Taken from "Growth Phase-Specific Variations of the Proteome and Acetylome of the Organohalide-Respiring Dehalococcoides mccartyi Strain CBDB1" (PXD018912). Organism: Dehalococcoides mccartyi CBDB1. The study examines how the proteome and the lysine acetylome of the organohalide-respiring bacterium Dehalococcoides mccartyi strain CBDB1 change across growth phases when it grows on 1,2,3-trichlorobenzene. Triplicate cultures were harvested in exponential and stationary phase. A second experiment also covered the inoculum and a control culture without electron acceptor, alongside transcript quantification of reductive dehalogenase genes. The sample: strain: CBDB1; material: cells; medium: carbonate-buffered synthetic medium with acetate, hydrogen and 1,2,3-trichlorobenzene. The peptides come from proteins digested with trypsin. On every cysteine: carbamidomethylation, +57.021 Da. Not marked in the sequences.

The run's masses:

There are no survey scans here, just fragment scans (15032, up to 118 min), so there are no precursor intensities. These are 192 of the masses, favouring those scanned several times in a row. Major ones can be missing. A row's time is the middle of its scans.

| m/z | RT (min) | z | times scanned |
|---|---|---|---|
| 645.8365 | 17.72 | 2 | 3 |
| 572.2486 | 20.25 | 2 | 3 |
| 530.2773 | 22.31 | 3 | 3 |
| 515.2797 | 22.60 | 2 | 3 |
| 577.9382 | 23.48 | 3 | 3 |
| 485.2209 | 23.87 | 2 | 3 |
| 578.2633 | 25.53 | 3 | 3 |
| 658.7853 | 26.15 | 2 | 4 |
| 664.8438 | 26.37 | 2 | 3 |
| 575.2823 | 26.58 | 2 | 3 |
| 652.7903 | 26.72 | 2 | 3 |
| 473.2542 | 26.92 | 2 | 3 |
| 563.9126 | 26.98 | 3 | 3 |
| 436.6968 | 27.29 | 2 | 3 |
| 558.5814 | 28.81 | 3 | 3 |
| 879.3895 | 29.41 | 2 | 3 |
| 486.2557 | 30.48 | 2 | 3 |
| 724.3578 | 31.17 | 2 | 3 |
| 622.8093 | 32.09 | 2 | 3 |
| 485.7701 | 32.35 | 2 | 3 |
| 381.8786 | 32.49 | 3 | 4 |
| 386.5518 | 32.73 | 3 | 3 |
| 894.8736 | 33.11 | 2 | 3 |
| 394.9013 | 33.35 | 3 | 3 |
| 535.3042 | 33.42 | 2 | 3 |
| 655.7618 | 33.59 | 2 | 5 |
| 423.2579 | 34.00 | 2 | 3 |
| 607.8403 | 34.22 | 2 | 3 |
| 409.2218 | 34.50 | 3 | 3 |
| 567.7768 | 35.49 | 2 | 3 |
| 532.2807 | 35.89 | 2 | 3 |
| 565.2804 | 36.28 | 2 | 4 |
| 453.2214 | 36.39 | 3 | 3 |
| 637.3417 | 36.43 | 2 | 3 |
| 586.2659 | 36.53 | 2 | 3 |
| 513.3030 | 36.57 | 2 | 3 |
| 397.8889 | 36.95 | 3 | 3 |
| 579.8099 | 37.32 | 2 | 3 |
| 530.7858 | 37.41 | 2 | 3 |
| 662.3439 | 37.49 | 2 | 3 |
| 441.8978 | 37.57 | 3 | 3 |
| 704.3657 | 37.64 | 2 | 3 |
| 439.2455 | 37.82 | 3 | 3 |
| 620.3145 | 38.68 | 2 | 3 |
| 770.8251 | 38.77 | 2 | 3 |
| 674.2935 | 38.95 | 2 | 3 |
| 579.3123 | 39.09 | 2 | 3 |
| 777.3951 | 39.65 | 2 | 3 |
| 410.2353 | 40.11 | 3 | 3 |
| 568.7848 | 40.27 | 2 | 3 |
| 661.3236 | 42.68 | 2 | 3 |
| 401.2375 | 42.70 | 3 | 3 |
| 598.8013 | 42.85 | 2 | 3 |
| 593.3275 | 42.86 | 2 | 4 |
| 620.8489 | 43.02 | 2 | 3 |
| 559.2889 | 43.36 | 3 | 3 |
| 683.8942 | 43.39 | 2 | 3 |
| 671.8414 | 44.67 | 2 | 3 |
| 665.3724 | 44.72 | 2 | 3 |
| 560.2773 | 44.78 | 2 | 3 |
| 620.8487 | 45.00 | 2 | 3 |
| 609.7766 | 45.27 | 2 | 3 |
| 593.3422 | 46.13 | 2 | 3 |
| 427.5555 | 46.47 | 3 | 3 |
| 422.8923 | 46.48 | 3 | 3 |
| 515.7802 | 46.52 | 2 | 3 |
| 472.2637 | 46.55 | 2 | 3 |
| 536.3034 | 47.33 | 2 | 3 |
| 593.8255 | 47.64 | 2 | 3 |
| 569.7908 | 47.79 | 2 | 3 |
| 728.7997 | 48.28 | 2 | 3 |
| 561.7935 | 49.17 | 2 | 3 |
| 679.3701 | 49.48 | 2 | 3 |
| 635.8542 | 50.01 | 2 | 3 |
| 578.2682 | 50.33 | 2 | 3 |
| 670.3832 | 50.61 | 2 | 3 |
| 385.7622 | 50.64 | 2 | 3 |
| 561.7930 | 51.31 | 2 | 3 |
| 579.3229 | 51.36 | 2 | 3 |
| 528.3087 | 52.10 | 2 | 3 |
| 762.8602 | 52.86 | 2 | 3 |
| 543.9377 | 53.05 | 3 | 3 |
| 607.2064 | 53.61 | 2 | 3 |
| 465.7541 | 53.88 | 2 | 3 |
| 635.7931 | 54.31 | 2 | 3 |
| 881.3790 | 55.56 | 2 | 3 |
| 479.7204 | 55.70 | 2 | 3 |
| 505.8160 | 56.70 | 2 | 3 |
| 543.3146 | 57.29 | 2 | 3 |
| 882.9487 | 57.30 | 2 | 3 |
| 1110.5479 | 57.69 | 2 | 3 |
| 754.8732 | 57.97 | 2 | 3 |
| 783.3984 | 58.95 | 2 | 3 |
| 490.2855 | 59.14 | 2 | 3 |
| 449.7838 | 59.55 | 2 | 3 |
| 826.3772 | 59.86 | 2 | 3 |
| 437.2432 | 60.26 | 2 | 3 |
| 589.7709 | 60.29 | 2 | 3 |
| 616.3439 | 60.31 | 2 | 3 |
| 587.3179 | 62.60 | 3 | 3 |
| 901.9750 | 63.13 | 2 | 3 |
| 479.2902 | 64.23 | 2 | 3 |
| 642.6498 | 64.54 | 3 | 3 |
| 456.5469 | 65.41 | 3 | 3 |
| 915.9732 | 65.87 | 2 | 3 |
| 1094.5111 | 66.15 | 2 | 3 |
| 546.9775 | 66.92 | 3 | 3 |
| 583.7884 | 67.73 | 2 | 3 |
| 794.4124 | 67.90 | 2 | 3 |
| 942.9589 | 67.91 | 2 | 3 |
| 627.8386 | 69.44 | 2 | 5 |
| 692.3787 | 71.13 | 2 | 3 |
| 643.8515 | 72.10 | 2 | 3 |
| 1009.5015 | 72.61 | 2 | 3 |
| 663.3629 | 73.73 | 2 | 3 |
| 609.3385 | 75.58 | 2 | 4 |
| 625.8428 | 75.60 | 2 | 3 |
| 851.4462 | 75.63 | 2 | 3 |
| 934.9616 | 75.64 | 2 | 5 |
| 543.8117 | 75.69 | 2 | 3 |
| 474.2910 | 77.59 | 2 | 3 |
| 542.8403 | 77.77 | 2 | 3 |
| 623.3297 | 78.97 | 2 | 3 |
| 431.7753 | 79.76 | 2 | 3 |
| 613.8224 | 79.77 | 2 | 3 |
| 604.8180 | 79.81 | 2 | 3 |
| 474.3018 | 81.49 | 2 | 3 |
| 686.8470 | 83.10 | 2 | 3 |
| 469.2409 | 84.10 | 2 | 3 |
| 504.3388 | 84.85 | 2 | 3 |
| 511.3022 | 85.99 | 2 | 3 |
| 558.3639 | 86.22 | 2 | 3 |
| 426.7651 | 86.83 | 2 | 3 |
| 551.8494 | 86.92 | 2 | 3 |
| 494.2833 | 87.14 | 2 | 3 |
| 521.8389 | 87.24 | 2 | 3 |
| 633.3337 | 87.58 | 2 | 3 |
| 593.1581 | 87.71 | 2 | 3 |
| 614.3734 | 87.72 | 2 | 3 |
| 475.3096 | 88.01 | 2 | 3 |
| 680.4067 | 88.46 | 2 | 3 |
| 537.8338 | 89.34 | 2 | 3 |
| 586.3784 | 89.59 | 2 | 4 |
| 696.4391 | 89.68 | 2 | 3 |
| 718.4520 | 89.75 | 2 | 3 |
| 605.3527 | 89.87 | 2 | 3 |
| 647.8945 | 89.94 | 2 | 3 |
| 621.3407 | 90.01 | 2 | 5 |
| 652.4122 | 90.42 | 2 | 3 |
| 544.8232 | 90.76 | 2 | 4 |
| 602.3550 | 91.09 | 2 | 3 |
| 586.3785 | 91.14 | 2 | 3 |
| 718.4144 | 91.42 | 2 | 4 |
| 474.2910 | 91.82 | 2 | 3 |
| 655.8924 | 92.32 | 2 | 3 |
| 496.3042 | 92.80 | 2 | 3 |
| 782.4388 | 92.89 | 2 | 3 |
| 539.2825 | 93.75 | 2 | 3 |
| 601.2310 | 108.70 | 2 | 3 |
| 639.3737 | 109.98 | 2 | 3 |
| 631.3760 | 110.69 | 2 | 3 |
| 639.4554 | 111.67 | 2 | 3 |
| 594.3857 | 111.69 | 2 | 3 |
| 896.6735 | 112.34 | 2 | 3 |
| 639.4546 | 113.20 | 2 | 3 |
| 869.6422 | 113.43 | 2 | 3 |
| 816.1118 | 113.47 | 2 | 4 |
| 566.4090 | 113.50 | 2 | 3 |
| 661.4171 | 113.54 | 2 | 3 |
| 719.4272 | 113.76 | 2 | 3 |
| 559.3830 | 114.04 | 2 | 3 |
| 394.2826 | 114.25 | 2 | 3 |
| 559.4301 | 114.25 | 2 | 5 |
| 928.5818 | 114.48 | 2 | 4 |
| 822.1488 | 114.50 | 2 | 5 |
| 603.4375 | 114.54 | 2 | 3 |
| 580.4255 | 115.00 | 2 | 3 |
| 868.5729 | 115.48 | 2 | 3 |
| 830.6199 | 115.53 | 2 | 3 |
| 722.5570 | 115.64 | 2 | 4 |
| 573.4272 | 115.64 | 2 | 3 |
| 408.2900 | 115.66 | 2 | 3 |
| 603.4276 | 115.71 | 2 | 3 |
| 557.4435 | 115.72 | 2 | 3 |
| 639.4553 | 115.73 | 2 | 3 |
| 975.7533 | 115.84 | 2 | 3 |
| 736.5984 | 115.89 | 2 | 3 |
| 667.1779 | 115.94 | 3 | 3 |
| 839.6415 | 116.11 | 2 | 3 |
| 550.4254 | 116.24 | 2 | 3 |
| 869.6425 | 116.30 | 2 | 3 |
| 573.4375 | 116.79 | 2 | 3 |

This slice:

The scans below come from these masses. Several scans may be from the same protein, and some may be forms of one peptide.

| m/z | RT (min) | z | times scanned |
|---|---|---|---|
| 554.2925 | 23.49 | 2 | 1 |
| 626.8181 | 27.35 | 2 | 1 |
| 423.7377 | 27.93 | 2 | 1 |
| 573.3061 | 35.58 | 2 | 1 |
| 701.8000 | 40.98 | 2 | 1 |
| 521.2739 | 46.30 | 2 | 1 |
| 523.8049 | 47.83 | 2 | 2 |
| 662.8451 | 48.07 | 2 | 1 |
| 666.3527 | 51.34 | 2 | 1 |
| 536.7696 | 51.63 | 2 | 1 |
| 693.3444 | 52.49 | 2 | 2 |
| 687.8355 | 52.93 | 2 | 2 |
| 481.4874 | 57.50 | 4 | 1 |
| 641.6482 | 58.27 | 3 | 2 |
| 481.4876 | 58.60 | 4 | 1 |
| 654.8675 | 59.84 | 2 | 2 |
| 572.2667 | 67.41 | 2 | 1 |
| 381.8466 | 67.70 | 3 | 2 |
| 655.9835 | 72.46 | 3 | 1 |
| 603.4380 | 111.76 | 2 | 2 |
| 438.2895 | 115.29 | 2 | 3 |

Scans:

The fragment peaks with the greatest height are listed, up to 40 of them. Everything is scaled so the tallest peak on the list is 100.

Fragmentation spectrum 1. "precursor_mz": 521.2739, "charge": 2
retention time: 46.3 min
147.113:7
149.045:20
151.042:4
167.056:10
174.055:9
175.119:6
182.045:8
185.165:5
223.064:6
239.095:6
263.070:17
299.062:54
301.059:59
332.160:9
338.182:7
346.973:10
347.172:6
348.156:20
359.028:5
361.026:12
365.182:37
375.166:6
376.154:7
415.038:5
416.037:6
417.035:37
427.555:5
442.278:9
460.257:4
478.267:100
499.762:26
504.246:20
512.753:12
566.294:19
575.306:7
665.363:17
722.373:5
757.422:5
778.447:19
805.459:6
Assignments: none
Leading candidate: none found

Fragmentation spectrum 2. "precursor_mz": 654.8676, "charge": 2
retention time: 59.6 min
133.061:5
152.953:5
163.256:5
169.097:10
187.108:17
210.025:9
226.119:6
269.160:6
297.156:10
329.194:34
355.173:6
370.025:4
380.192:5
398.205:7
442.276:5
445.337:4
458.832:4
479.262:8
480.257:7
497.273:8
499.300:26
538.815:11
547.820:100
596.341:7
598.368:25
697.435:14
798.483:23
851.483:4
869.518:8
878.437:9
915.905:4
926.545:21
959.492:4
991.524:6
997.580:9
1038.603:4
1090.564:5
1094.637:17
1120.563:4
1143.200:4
Assignments: 547.820 [y12^2], 329.194 [y3], 499.300 [y5], 598.368 [y6], 798.483 [y8], 926.545 [y10], 187.108 [a2], 1094.637 [y12], 697.435 [y7], 538.815 [y12-H2O^2], 169.097 [PA internal], 297.156 [PAGA internal], 997.580 [y11], 497.273 [PAGATV internal], 869.518 [y9], 398.205 [PAGAT internal], 226.119 [PAG internal], 442.276 [y4]
Leading candidate: DVPAGATVVGIPGR (very strong, 99%)

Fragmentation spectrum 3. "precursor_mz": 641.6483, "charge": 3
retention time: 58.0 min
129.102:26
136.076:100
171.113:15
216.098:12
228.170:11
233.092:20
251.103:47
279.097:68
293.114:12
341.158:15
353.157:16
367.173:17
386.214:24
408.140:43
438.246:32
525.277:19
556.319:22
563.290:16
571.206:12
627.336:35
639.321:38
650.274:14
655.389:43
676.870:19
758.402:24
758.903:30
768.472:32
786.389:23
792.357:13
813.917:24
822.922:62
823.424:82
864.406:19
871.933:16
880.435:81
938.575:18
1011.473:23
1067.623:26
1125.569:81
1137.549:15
Assignments: 136.076 [imm. Y], 823.424 [y14^2 isotope], 880.435 [y15^2], 1125.569 [y10], 279.097 [b2], 822.922 [y14^2], 251.103 [a2], 408.140 [b3], 639.321 [y6], 627.336 [y11^2], 438.246 [y4], 758.903 [y13^2 isotope], 129.102 [y1-H2O], 813.917 [y14-H2O^2], 758.402 [y13^2], 786.389 [y7], 676.870 [y12^2], 525.277 [y5], 563.290 [y10^2], 1137.549 [b9], 293.114 [EY internal], 571.206 [b4], 228.170 [VK internal]
Leading candidate: YDEYVKPELFNSPGHK (very strong, 99%)

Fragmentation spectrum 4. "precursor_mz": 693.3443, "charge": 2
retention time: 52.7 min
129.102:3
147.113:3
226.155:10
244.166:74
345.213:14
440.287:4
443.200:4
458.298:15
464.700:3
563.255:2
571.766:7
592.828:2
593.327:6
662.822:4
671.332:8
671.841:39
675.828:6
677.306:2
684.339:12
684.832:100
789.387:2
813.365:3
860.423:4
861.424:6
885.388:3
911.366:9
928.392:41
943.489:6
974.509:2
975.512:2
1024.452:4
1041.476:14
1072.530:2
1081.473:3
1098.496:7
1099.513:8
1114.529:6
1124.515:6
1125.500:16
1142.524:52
Assignments: 684.832 [precursor-NH3^2], 244.166 [y2], 1142.524 [b9], 928.392 [b7], 1125.500 [b9-NH3], 458.298 [y4], 345.213 [y3], 1041.476 [b8], 684.339 [precursor-H2O^2], 226.155 [y2-H2O], 911.366 [b7-NH3], 571.766 [b9^2], 943.489 [y8], 1114.529 [a9], 1124.515 [b9-H2O], 440.287 [y4-H2O], 443.200 [b3], 1024.452 [b8-NH3], 813.365 [b6], 129.102 [y1-H2O], 464.700 [b7^2], 147.113 [y1], 563.255 [b9-NH3^2], 1072.530 [y9]
Leading candidate: (carb)-NREPSWDITPK (weak, 55%); else anything else (weak, 45%)

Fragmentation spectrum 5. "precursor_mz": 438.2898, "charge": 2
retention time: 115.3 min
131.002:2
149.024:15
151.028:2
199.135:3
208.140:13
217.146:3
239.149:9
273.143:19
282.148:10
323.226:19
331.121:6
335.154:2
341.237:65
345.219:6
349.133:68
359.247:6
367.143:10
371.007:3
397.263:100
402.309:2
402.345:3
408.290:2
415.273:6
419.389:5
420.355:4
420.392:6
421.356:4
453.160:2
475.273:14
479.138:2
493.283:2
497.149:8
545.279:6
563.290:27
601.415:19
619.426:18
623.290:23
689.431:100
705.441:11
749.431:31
Assignments: none
Leading candidate: none found

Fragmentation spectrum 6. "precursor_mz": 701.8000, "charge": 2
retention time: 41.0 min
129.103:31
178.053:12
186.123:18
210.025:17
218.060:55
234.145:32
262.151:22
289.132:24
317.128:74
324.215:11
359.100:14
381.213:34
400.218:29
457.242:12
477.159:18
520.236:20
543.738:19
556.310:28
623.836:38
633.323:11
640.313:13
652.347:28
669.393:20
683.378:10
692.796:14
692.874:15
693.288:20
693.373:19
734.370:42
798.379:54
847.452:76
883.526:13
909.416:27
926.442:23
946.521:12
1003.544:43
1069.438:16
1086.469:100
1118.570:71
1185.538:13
Assignments: 1086.469 [y9], 317.128 [b3], 218.060 [b2], 798.379 [y7], 381.213 [y3], 234.145 [y2], 129.103 [y1-H2O], 909.416 [y8-NH3], 289.132 [a3], 926.442 [y8], 693.288 [precursor-NH3^2], 543.738 [y9^2], 477.159 [b4], 1069.438 [y9-NH3], 692.796 [precursor-H2O^2], 1185.538 [y10], 640.313 [y5]
Leading candidate: CGVCQGTCVFSK (very strong, 99%)

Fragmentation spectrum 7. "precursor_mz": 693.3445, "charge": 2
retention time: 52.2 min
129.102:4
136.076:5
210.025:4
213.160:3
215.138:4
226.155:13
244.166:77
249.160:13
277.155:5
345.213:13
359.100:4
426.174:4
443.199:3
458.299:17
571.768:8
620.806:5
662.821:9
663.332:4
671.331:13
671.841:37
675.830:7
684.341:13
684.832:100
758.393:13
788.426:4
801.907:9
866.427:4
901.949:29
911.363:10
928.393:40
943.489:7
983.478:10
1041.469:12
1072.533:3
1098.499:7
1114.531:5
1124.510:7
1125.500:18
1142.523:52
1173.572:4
Assignments: 684.832 [precursor-NH3^2], 244.166 [y2], 1142.523 [b9], 928.393 [b7], 1125.500 [b9-NH3], 458.299 [y4], 684.341 [precursor-H2O^2], 226.155 [y2-H2O], 345.213 [y3], 1041.469 [b8], 911.363 [b7-NH3], 571.768 [b9^2], 943.489 [y8], 1124.510 [b9-H2O], 1114.531 [a9], 426.174 [b3-NH3], 215.138 [IT internal], 129.102 [y1-H2O], 443.199 [b3], 1072.533 [y9]
Leading candidate: (carb)-NREPSWDITPK (moderate, 70%); else anything else (very weak, 30%)

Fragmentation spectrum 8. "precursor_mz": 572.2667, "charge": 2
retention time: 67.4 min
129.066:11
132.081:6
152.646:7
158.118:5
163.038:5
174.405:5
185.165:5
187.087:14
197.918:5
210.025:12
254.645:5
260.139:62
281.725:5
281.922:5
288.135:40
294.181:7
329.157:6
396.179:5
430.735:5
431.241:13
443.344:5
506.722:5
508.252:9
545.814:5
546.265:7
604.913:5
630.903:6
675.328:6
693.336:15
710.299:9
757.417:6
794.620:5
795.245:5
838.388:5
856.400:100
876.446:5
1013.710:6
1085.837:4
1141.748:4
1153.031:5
Assignments: 856.400 [y6], 260.139 [a2], 288.135 [b2], 693.336 [y5], 431.241 [y3], 294.181 [y2], 546.265 [y4], 675.328 [y5-H2O], 838.388 [y6-H2O]
Leading candidate: TWYFDHFK (very strong, 99%)

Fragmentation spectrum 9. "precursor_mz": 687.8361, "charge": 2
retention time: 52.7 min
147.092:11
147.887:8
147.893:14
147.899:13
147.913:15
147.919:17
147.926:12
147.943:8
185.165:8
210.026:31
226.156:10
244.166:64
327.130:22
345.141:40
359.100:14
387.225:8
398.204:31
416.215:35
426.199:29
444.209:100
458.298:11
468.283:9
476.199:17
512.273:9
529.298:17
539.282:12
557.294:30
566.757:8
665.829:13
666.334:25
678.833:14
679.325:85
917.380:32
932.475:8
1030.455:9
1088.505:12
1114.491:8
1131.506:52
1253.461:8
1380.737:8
Assignments: 679.325 [precursor-NH3^2], 244.166 [y2], 1131.506 [b9], 917.380 [b7], 678.833 [precursor-H2O^2], 458.298 [y4], 226.156 [y2-H2O], 1030.455 [b8], 1114.491 [b9-NH3]
Leading candidate: NREPSW(diox)DITPK (very weak, 35%); else anything else (moderate, 65%)

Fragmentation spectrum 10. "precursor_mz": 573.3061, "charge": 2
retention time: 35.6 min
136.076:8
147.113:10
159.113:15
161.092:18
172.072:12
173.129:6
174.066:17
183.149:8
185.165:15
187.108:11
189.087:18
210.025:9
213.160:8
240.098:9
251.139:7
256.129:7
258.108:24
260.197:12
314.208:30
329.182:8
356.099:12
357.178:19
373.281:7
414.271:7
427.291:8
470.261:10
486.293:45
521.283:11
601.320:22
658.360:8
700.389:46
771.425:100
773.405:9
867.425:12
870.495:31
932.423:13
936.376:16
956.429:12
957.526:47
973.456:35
Assignments: 771.425 [y7], 957.526 [y9], 700.389 [y6], 486.293 [y4], 870.495 [y8], 258.108 [b3-H2O], 601.320 [y5], 357.178 [b4-H2O], 189.087 [b2], 161.092 [a2], 159.113 [SV-CO internal], 187.108 [SV internal], 147.113 [y1], 470.261 [y9-H2O^2]
Leading candidate: TSSVAVDPIEK (very strong, 98%)

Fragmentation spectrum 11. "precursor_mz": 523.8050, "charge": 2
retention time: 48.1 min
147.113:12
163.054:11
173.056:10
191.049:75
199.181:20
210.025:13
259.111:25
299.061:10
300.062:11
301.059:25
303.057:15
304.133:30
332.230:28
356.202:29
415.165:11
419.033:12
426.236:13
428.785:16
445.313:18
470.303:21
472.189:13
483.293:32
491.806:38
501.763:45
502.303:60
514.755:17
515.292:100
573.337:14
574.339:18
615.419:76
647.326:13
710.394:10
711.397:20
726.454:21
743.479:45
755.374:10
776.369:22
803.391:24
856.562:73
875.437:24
Assignments: none
Leading candidate: no peptide assigned

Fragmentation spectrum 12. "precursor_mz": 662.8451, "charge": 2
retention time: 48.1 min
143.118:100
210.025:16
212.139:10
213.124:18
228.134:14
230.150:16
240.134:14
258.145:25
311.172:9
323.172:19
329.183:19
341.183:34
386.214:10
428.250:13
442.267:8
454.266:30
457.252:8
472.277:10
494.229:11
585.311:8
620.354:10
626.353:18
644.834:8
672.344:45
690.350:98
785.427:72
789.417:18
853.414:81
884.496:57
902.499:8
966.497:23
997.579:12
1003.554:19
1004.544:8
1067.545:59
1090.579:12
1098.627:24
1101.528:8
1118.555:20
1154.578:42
Assignments: none
Leading candidate: no reliable match
Some peaks fit a peptide that may have been co-isolated: INTLVISQAPNR, 2+, precursor 663.38. Ions: 228.134 [b2], 329.183 [b3], 386.214 [y3], 442.267 [b4], 457.252 [y4], 585.311 [y5], 672.344 [y6], 785.427 [y7], 884.496 [y8], 997.579 [y9], 1098.627 [y10]

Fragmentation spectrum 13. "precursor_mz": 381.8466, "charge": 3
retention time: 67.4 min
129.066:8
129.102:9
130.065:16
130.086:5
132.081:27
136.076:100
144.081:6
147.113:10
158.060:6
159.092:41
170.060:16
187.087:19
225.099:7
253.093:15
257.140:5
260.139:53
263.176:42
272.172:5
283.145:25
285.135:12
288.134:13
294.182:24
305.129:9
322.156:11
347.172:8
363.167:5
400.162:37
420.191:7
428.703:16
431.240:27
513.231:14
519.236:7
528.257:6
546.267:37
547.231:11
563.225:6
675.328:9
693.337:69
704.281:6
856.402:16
The same neutral mass as scan 8, in a different charge state and at about the same time. Recurring here: that scan's b2, y2, y3, y4, y5 and y6.
Assignments: 136.076 [imm. Y], 693.337 [y5], 260.139 [a2], 159.092 [imm. W], 400.162 [FDH internal], 546.267 [y4], 431.240 [y3], 294.182 [y2], 856.402 [y6], 428.703 [y6^2], 253.093 [DH internal], 513.231 [y7-NH3^2], 288.134 [b2], 285.135 [HF internal], 547.231 [FDHF internal], 147.113 [y1], 675.328 [y5-H2O], 129.102 [y1-H2O], 347.172 [y5^2], 420.191 [y6-NH3^2], 225.099 [DH-CO internal], 563.225 [YFDH internal], 528.257 [y4-H2O], 257.140 [HF-CO internal], 130.086 [y1-NH3]
Leading candidate: TWYFDHFK (very strong, 99%)

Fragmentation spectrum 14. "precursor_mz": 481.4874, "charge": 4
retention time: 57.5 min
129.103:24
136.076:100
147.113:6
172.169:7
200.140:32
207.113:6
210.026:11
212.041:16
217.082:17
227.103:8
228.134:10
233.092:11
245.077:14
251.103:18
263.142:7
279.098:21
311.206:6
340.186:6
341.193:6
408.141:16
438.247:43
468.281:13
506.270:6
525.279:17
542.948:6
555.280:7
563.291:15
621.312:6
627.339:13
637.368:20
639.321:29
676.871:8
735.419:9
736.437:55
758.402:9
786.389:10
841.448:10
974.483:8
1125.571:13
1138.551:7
The same neutral mass as scan 3, in a different charge state. Shared peaks include that scan's y5, y6, y7, y10, y10^2, y11^2, y12^2 and y13^2.
Assignments: 136.076 [imm. Y], 438.247 [y4], 639.321 [y6], 129.103 [y1-H2O], 279.098 [b2], 251.103 [a2], 217.082 [DE-CO internal], 525.279 [y5], 408.141 [b3], 563.291 [y10^2], 245.077 [DE internal], 1125.571 [y10], 468.281 [KPEL internal], 627.339 [y11^2], 786.389 [y7], 758.402 [y13^2], 676.871 [y12^2], 227.103 [PE internal], 263.142 [y5^2], 341.193 [y3], 621.312 [y6-H2O], 340.186 [PEL internal], 147.113 [y1]
Leading candidate: YDEYVKPELFNSPGHK (very strong, 99%)

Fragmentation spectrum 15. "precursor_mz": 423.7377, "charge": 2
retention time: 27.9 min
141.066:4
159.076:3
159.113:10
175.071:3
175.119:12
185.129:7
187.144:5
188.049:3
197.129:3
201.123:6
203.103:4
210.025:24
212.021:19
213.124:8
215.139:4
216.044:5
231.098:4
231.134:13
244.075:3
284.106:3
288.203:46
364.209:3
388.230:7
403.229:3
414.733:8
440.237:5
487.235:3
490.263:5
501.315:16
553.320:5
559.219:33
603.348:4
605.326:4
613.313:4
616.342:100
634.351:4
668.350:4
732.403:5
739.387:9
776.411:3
Assignments: 288.203 [y2], 175.119 [y1], 414.733 [precursor-H2O^2], 490.263 [y4], 603.348 [y5], 403.229 [y3]
Leading candidate: KDISDIR (strong, 85%); else anything else (very weak, 15%)

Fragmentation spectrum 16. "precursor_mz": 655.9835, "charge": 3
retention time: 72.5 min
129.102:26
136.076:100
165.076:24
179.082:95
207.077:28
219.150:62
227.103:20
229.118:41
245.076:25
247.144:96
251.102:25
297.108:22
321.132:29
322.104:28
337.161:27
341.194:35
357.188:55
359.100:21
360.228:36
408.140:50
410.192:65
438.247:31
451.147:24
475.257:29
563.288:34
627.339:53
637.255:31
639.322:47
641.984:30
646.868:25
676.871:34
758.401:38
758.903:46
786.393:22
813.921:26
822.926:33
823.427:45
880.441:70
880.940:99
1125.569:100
Compared with scan 3, the neutral mass is about 43.01 Da heavier. Recurring here: scan 3's y7, y10, y10^2, y11^2, y12^2, y13^2, y14^2 and y15^2. Shifted by that mass: scan 3's b2 to 322.104, b3 to 451.147.
Assignments: 136.076 [imm. Y], 1125.569 [y10], 880.940 [y15^2 isotope], 179.082 [a1], 880.441 [y15^2], 627.339 [y11^2], 408.140 [DEY internal], 639.322 [y6], 758.903 [y13^2 isotope], 823.427 [y14^2 isotope], 758.401 [y13^2], 341.194 [y3], 563.288 [y10^2], 676.871 [y12^2], 822.926 [y14^2], 438.247 [y4], 322.104 [b2], 207.077 [b1], 129.102 [y1-H2O], 813.921 [y14-H2O^2], 245.076 [DE internal], 451.147 [b3], 786.393 [y7], 227.103 [PE internal]
Leading candidate: (carb)-YDEYVKPELFNSPGHK (moderate, 70%); else anything else (very weak, 30%)

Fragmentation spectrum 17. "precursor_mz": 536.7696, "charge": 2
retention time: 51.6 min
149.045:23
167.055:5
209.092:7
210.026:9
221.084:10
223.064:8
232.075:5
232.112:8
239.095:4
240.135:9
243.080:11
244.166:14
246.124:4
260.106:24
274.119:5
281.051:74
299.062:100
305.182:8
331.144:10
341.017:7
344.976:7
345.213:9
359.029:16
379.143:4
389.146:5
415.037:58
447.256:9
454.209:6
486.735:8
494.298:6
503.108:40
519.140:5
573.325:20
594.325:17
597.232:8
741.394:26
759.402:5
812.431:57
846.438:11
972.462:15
Assignments: 741.394 [y6-H2O], 573.325 [y5], 244.166 [y2], 846.438 [y7], 345.213 [y3], 597.232 [b5-H2O], 209.092 [b2-H2O], 759.402 [y6]
Leading candidate: EPSWDITPK (strong, 90%)
Likely co-fragmented peptide: VCAFFAATGK, 2+, precursor 536.27. Ions: 260.106 [b2], 305.182 [y3], 331.144 [b3], 447.256 [y5], 594.325 [y6], 812.431 [y8], 972.462 [y9]

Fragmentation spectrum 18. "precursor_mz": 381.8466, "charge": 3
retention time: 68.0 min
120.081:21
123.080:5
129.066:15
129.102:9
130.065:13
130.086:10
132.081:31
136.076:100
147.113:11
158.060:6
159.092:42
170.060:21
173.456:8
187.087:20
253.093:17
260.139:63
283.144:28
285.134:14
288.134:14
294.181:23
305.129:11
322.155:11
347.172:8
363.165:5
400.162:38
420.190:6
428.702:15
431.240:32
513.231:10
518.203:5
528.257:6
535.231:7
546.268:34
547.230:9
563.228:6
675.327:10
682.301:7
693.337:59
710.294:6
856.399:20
Same precursor as scan 13. Shared peaks include that scan's y1, y2, y3, y4, y5, y5^2, y6 and y6^2.
Assignments: 136.076 [imm. Y], 260.139 [a2], 693.337 [y5], 159.092 [imm. W], 400.162 [FDH internal], 546.268 [y4], 431.240 [y3], 294.181 [y2], 120.081 [imm. F], 856.399 [y6], 253.093 [DH internal], 428.702 [y6^2], 288.134 [b2], 285.134 [HF internal], 147.113 [y1], 130.086 [y1-NH3], 675.327 [y5-H2O], 513.231 [y7-NH3^2], 129.102 [y1-H2O], 547.230 [FDHF internal], 347.172 [y5^2], 528.257 [y4-H2O], 420.190 [y6-NH3^2], 563.228 [YFDH internal]
Leading candidate: TWYFDHFK (very strong, 99%)

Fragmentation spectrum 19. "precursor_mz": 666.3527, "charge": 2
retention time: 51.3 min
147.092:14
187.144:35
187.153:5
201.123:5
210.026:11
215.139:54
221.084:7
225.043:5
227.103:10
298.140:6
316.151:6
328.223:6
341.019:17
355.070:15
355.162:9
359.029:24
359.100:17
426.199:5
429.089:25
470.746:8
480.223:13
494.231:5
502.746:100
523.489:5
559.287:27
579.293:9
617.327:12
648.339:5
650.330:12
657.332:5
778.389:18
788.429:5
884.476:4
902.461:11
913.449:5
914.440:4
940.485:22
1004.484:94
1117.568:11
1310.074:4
Assignments: 502.746 [y9^2], 1004.484 [y9], 215.139 [b2], 187.144 [a2], 559.287 [y10^2], 940.485 [y9-CH4SO], 778.389 [y7], 480.223 [y4], 650.330 [y6], 1117.568 [y10], 227.103 [PE internal], 579.293 [y5], 355.162 [PEQ internal], 470.746 [y9-CH4SO^2], 328.223 [b3], 494.231 [y9-NH3^2], 426.199 [PEQA internal]
Leading candidate: TLLPEQAVSM(ox)AR (very strong, 99%)

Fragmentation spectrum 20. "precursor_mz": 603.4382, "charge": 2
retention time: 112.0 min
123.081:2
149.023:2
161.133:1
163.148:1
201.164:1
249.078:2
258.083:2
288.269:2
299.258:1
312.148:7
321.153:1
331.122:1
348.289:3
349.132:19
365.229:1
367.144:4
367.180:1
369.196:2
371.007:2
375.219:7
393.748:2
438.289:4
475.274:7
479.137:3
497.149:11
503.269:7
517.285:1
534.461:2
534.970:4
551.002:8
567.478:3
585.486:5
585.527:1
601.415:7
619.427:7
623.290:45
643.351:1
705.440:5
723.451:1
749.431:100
Assignments: none
Leading candidate: unidentified

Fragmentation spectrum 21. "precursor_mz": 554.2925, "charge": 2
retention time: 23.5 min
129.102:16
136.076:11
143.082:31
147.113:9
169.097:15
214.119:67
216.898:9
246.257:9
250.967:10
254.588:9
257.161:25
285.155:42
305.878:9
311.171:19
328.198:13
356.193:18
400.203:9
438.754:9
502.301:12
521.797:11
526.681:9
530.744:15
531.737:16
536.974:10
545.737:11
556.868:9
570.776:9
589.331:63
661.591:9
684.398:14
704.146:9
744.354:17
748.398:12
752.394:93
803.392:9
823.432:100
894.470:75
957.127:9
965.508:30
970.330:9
Assignments: 823.432 [y8], 752.394 [y7], 894.470 [y9], 214.119 [b3], 589.331 [y6], 285.155 [b4], 143.082 [b2], 965.508 [y10], 257.161 [a4], 356.193 [b5], 129.102 [y1-H2O], 328.198 [a5], 502.301 [y5], 136.076 [imm. Y], 147.113 [y1]
Leading candidate: AAAAAYSANAVK (very strong, 99%)

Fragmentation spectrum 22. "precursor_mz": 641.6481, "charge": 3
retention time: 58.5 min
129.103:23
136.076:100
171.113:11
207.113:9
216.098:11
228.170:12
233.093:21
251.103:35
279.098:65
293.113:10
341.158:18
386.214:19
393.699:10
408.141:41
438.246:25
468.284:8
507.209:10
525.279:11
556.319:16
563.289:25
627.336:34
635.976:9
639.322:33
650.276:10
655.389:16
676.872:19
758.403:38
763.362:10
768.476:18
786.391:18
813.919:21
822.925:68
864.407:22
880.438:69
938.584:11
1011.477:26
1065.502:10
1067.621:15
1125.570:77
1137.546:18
Same precursor as scan 3. The peaks in common include scan 3's y7, y10, y10^2, y11^2, y12^2, y13^2, y14^2 and y15^2.
Assignments: 136.076 [imm. Y], 1125.570 [y10], 880.438 [y15^2], 822.925 [y14^2], 279.098 [b2], 408.141 [b3], 758.403 [y13^2], 251.103 [a2], 627.336 [y11^2], 639.322 [y6], 438.246 [y4], 563.289 [y10^2], 129.103 [y1-H2O], 813.919 [y14-H2O^2], 676.872 [y12^2], 786.391 [y7], 1137.546 [b9], 228.170 [VK internal], 525.279 [y5], 293.113 [EY internal], 507.209 [DEYV internal], 393.699 [y7^2], 635.976 [precursor-NH3^3], 468.284 [KPEL internal]
Leading candidate: YDEYVKPELFNSPGHK (very strong, 99%)
Likely co-fragmented peptide: VAVFTLDGESSR, 2+, precursor 640.83. Ions: 171.113 [b2], 650.276 [y6], 763.362 [y7], 864.407 [y8], 1011.477 [y9]

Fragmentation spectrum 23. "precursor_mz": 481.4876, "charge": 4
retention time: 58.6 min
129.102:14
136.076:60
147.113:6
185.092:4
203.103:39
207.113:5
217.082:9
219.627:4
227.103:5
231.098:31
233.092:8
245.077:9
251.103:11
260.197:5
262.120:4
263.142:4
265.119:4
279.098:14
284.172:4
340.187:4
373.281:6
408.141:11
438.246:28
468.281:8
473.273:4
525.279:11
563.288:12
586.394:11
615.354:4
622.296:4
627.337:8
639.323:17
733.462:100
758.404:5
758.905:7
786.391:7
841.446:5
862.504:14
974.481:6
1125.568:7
The same precursor as scan 14. Shared peaks include that scan's y5, y5^2, y6, y7, y10, y10^2, y11^2 and y13^2.
Assignments: 136.076 [imm. Y], 438.246 [y4], 639.323 [y6], 279.098 [b2], 129.102 [y1-H2O], 563.288 [y10^2], 251.103 [a2], 525.279 [y5], 408.141 [b3], 217.082 [DE-CO internal], 245.077 [DE internal], 468.281 [KPEL internal], 627.337 [y11^2], 1125.568 [y10], 786.391 [y7], 758.905 [y13^2 isotope], 147.113 [y1], 758.404 [y13^2], 227.103 [PE internal], 622.296 [y6-NH3], 284.172 [y2], 340.187 [PEL internal], 263.142 [y5^2], 262.120 [FN internal], 219.627 [y4^2], 185.092 [SP internal]
Leading candidate: YDEYVKPELFNSPGHK (very strong, 99%)
Likely co-fragmented peptide: TEFNVILK, 2+, precursor 482.28. Ions: 231.098 [b2], 260.197 [y2], 373.281 [y3], 586.394 [y5], 733.462 [y6], 862.504 [y7]

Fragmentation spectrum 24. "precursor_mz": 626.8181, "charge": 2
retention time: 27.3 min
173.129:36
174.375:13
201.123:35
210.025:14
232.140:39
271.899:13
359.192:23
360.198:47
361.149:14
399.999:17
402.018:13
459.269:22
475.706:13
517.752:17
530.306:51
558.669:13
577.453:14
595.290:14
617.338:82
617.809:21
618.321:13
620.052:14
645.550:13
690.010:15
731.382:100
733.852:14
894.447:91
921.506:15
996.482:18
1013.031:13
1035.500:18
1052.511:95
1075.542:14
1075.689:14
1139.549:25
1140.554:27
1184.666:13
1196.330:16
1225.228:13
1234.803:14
Assignments: 731.382 [y7], 1052.511 [y10], 894.447 [y8], 617.338 [y6], 530.306 [y5], 360.198 [y3], 232.140 [y2], 173.129 [a2], 201.123 [b2], 1140.554 [y11 isotope], 1139.549 [y11], 359.192 [b4], 459.269 [y4], 617.809 [precursor-H2O^2], 1035.500 [y10-NH3], 517.752 [y10-H2O^2]
Leading candidate: LSGTYNSAVQGR (very strong, 99%)

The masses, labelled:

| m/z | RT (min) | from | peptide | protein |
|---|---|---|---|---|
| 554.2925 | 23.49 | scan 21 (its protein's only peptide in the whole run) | AAAAAYSANAVK | Reductive dehalogenase homologous protein RdhA4 (Q67B90) (rests on one peptide) |
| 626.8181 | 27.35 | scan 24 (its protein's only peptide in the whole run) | LSGTYNSAVQGR | DegV family protein (A0A916KMW8) (rests on one peptide) |
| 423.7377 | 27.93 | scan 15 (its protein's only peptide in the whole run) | KDISDIR | Uncharacterized protein (A0AB38Z9B9) (rests on one peptide) |
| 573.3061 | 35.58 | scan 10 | TSSVAVDPIEK | Radical SAM domain protein (A0A916KMZ3) |
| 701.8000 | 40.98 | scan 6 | CGVCQGTCVFSK | rdhA |
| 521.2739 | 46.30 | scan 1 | unlabelled | - |
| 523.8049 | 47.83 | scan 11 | unlabelled | - |
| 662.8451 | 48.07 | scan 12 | unlabelled | - |
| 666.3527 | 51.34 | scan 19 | TLLPEQAVSM(ox)AR | Radical SAM domain protein (A0A916KMZ3) |
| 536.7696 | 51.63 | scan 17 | EPSWDITPK | rdhA |
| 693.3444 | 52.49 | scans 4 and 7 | (carb)-NREPSWDITPK (uncertain) | rdhA, if the peptide is right |
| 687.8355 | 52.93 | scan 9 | NREPSW(diox)DITPK (only a guess) | rdhA, if the peptide is right |
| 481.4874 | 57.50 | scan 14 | YDEYVKPELFNSPGHK | rdhA |
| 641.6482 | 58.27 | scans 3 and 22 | YDEYVKPELFNSPGHK | rdhA |
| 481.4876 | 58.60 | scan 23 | YDEYVKPELFNSPGHK | rdhA |
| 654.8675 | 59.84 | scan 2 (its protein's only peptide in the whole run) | DVPAGATVVGIPGR | cysE (rests on one peptide) |
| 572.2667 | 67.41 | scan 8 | TWYFDHFK | rdhA |
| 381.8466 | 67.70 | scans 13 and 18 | TWYFDHFK | rdhA |
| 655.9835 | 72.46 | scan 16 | (carb)-YDEYVKPELFNSPGHK (uncertain) | rdhA, if the peptide is right |
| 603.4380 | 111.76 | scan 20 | unlabelled | - |
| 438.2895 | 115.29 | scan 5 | unlabelled | - |

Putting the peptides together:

- Scans 3, 6, 8, 13, 14, 17, 18, 22 and 23: 4 peptides of Reductive dehalogenase (rdhA, A0A916KLH3). These scans cover residues 380-412 and 424-435 of its 496 residues. Scans 4, 7, 9 and 16 may belong here too.
- Scans 10 and 19: 2 peptides of Radical SAM domain protein (cbdbA1254, A0A916KMZ3). These scans cover residues 52-62 and 108-119 of its 345 residues.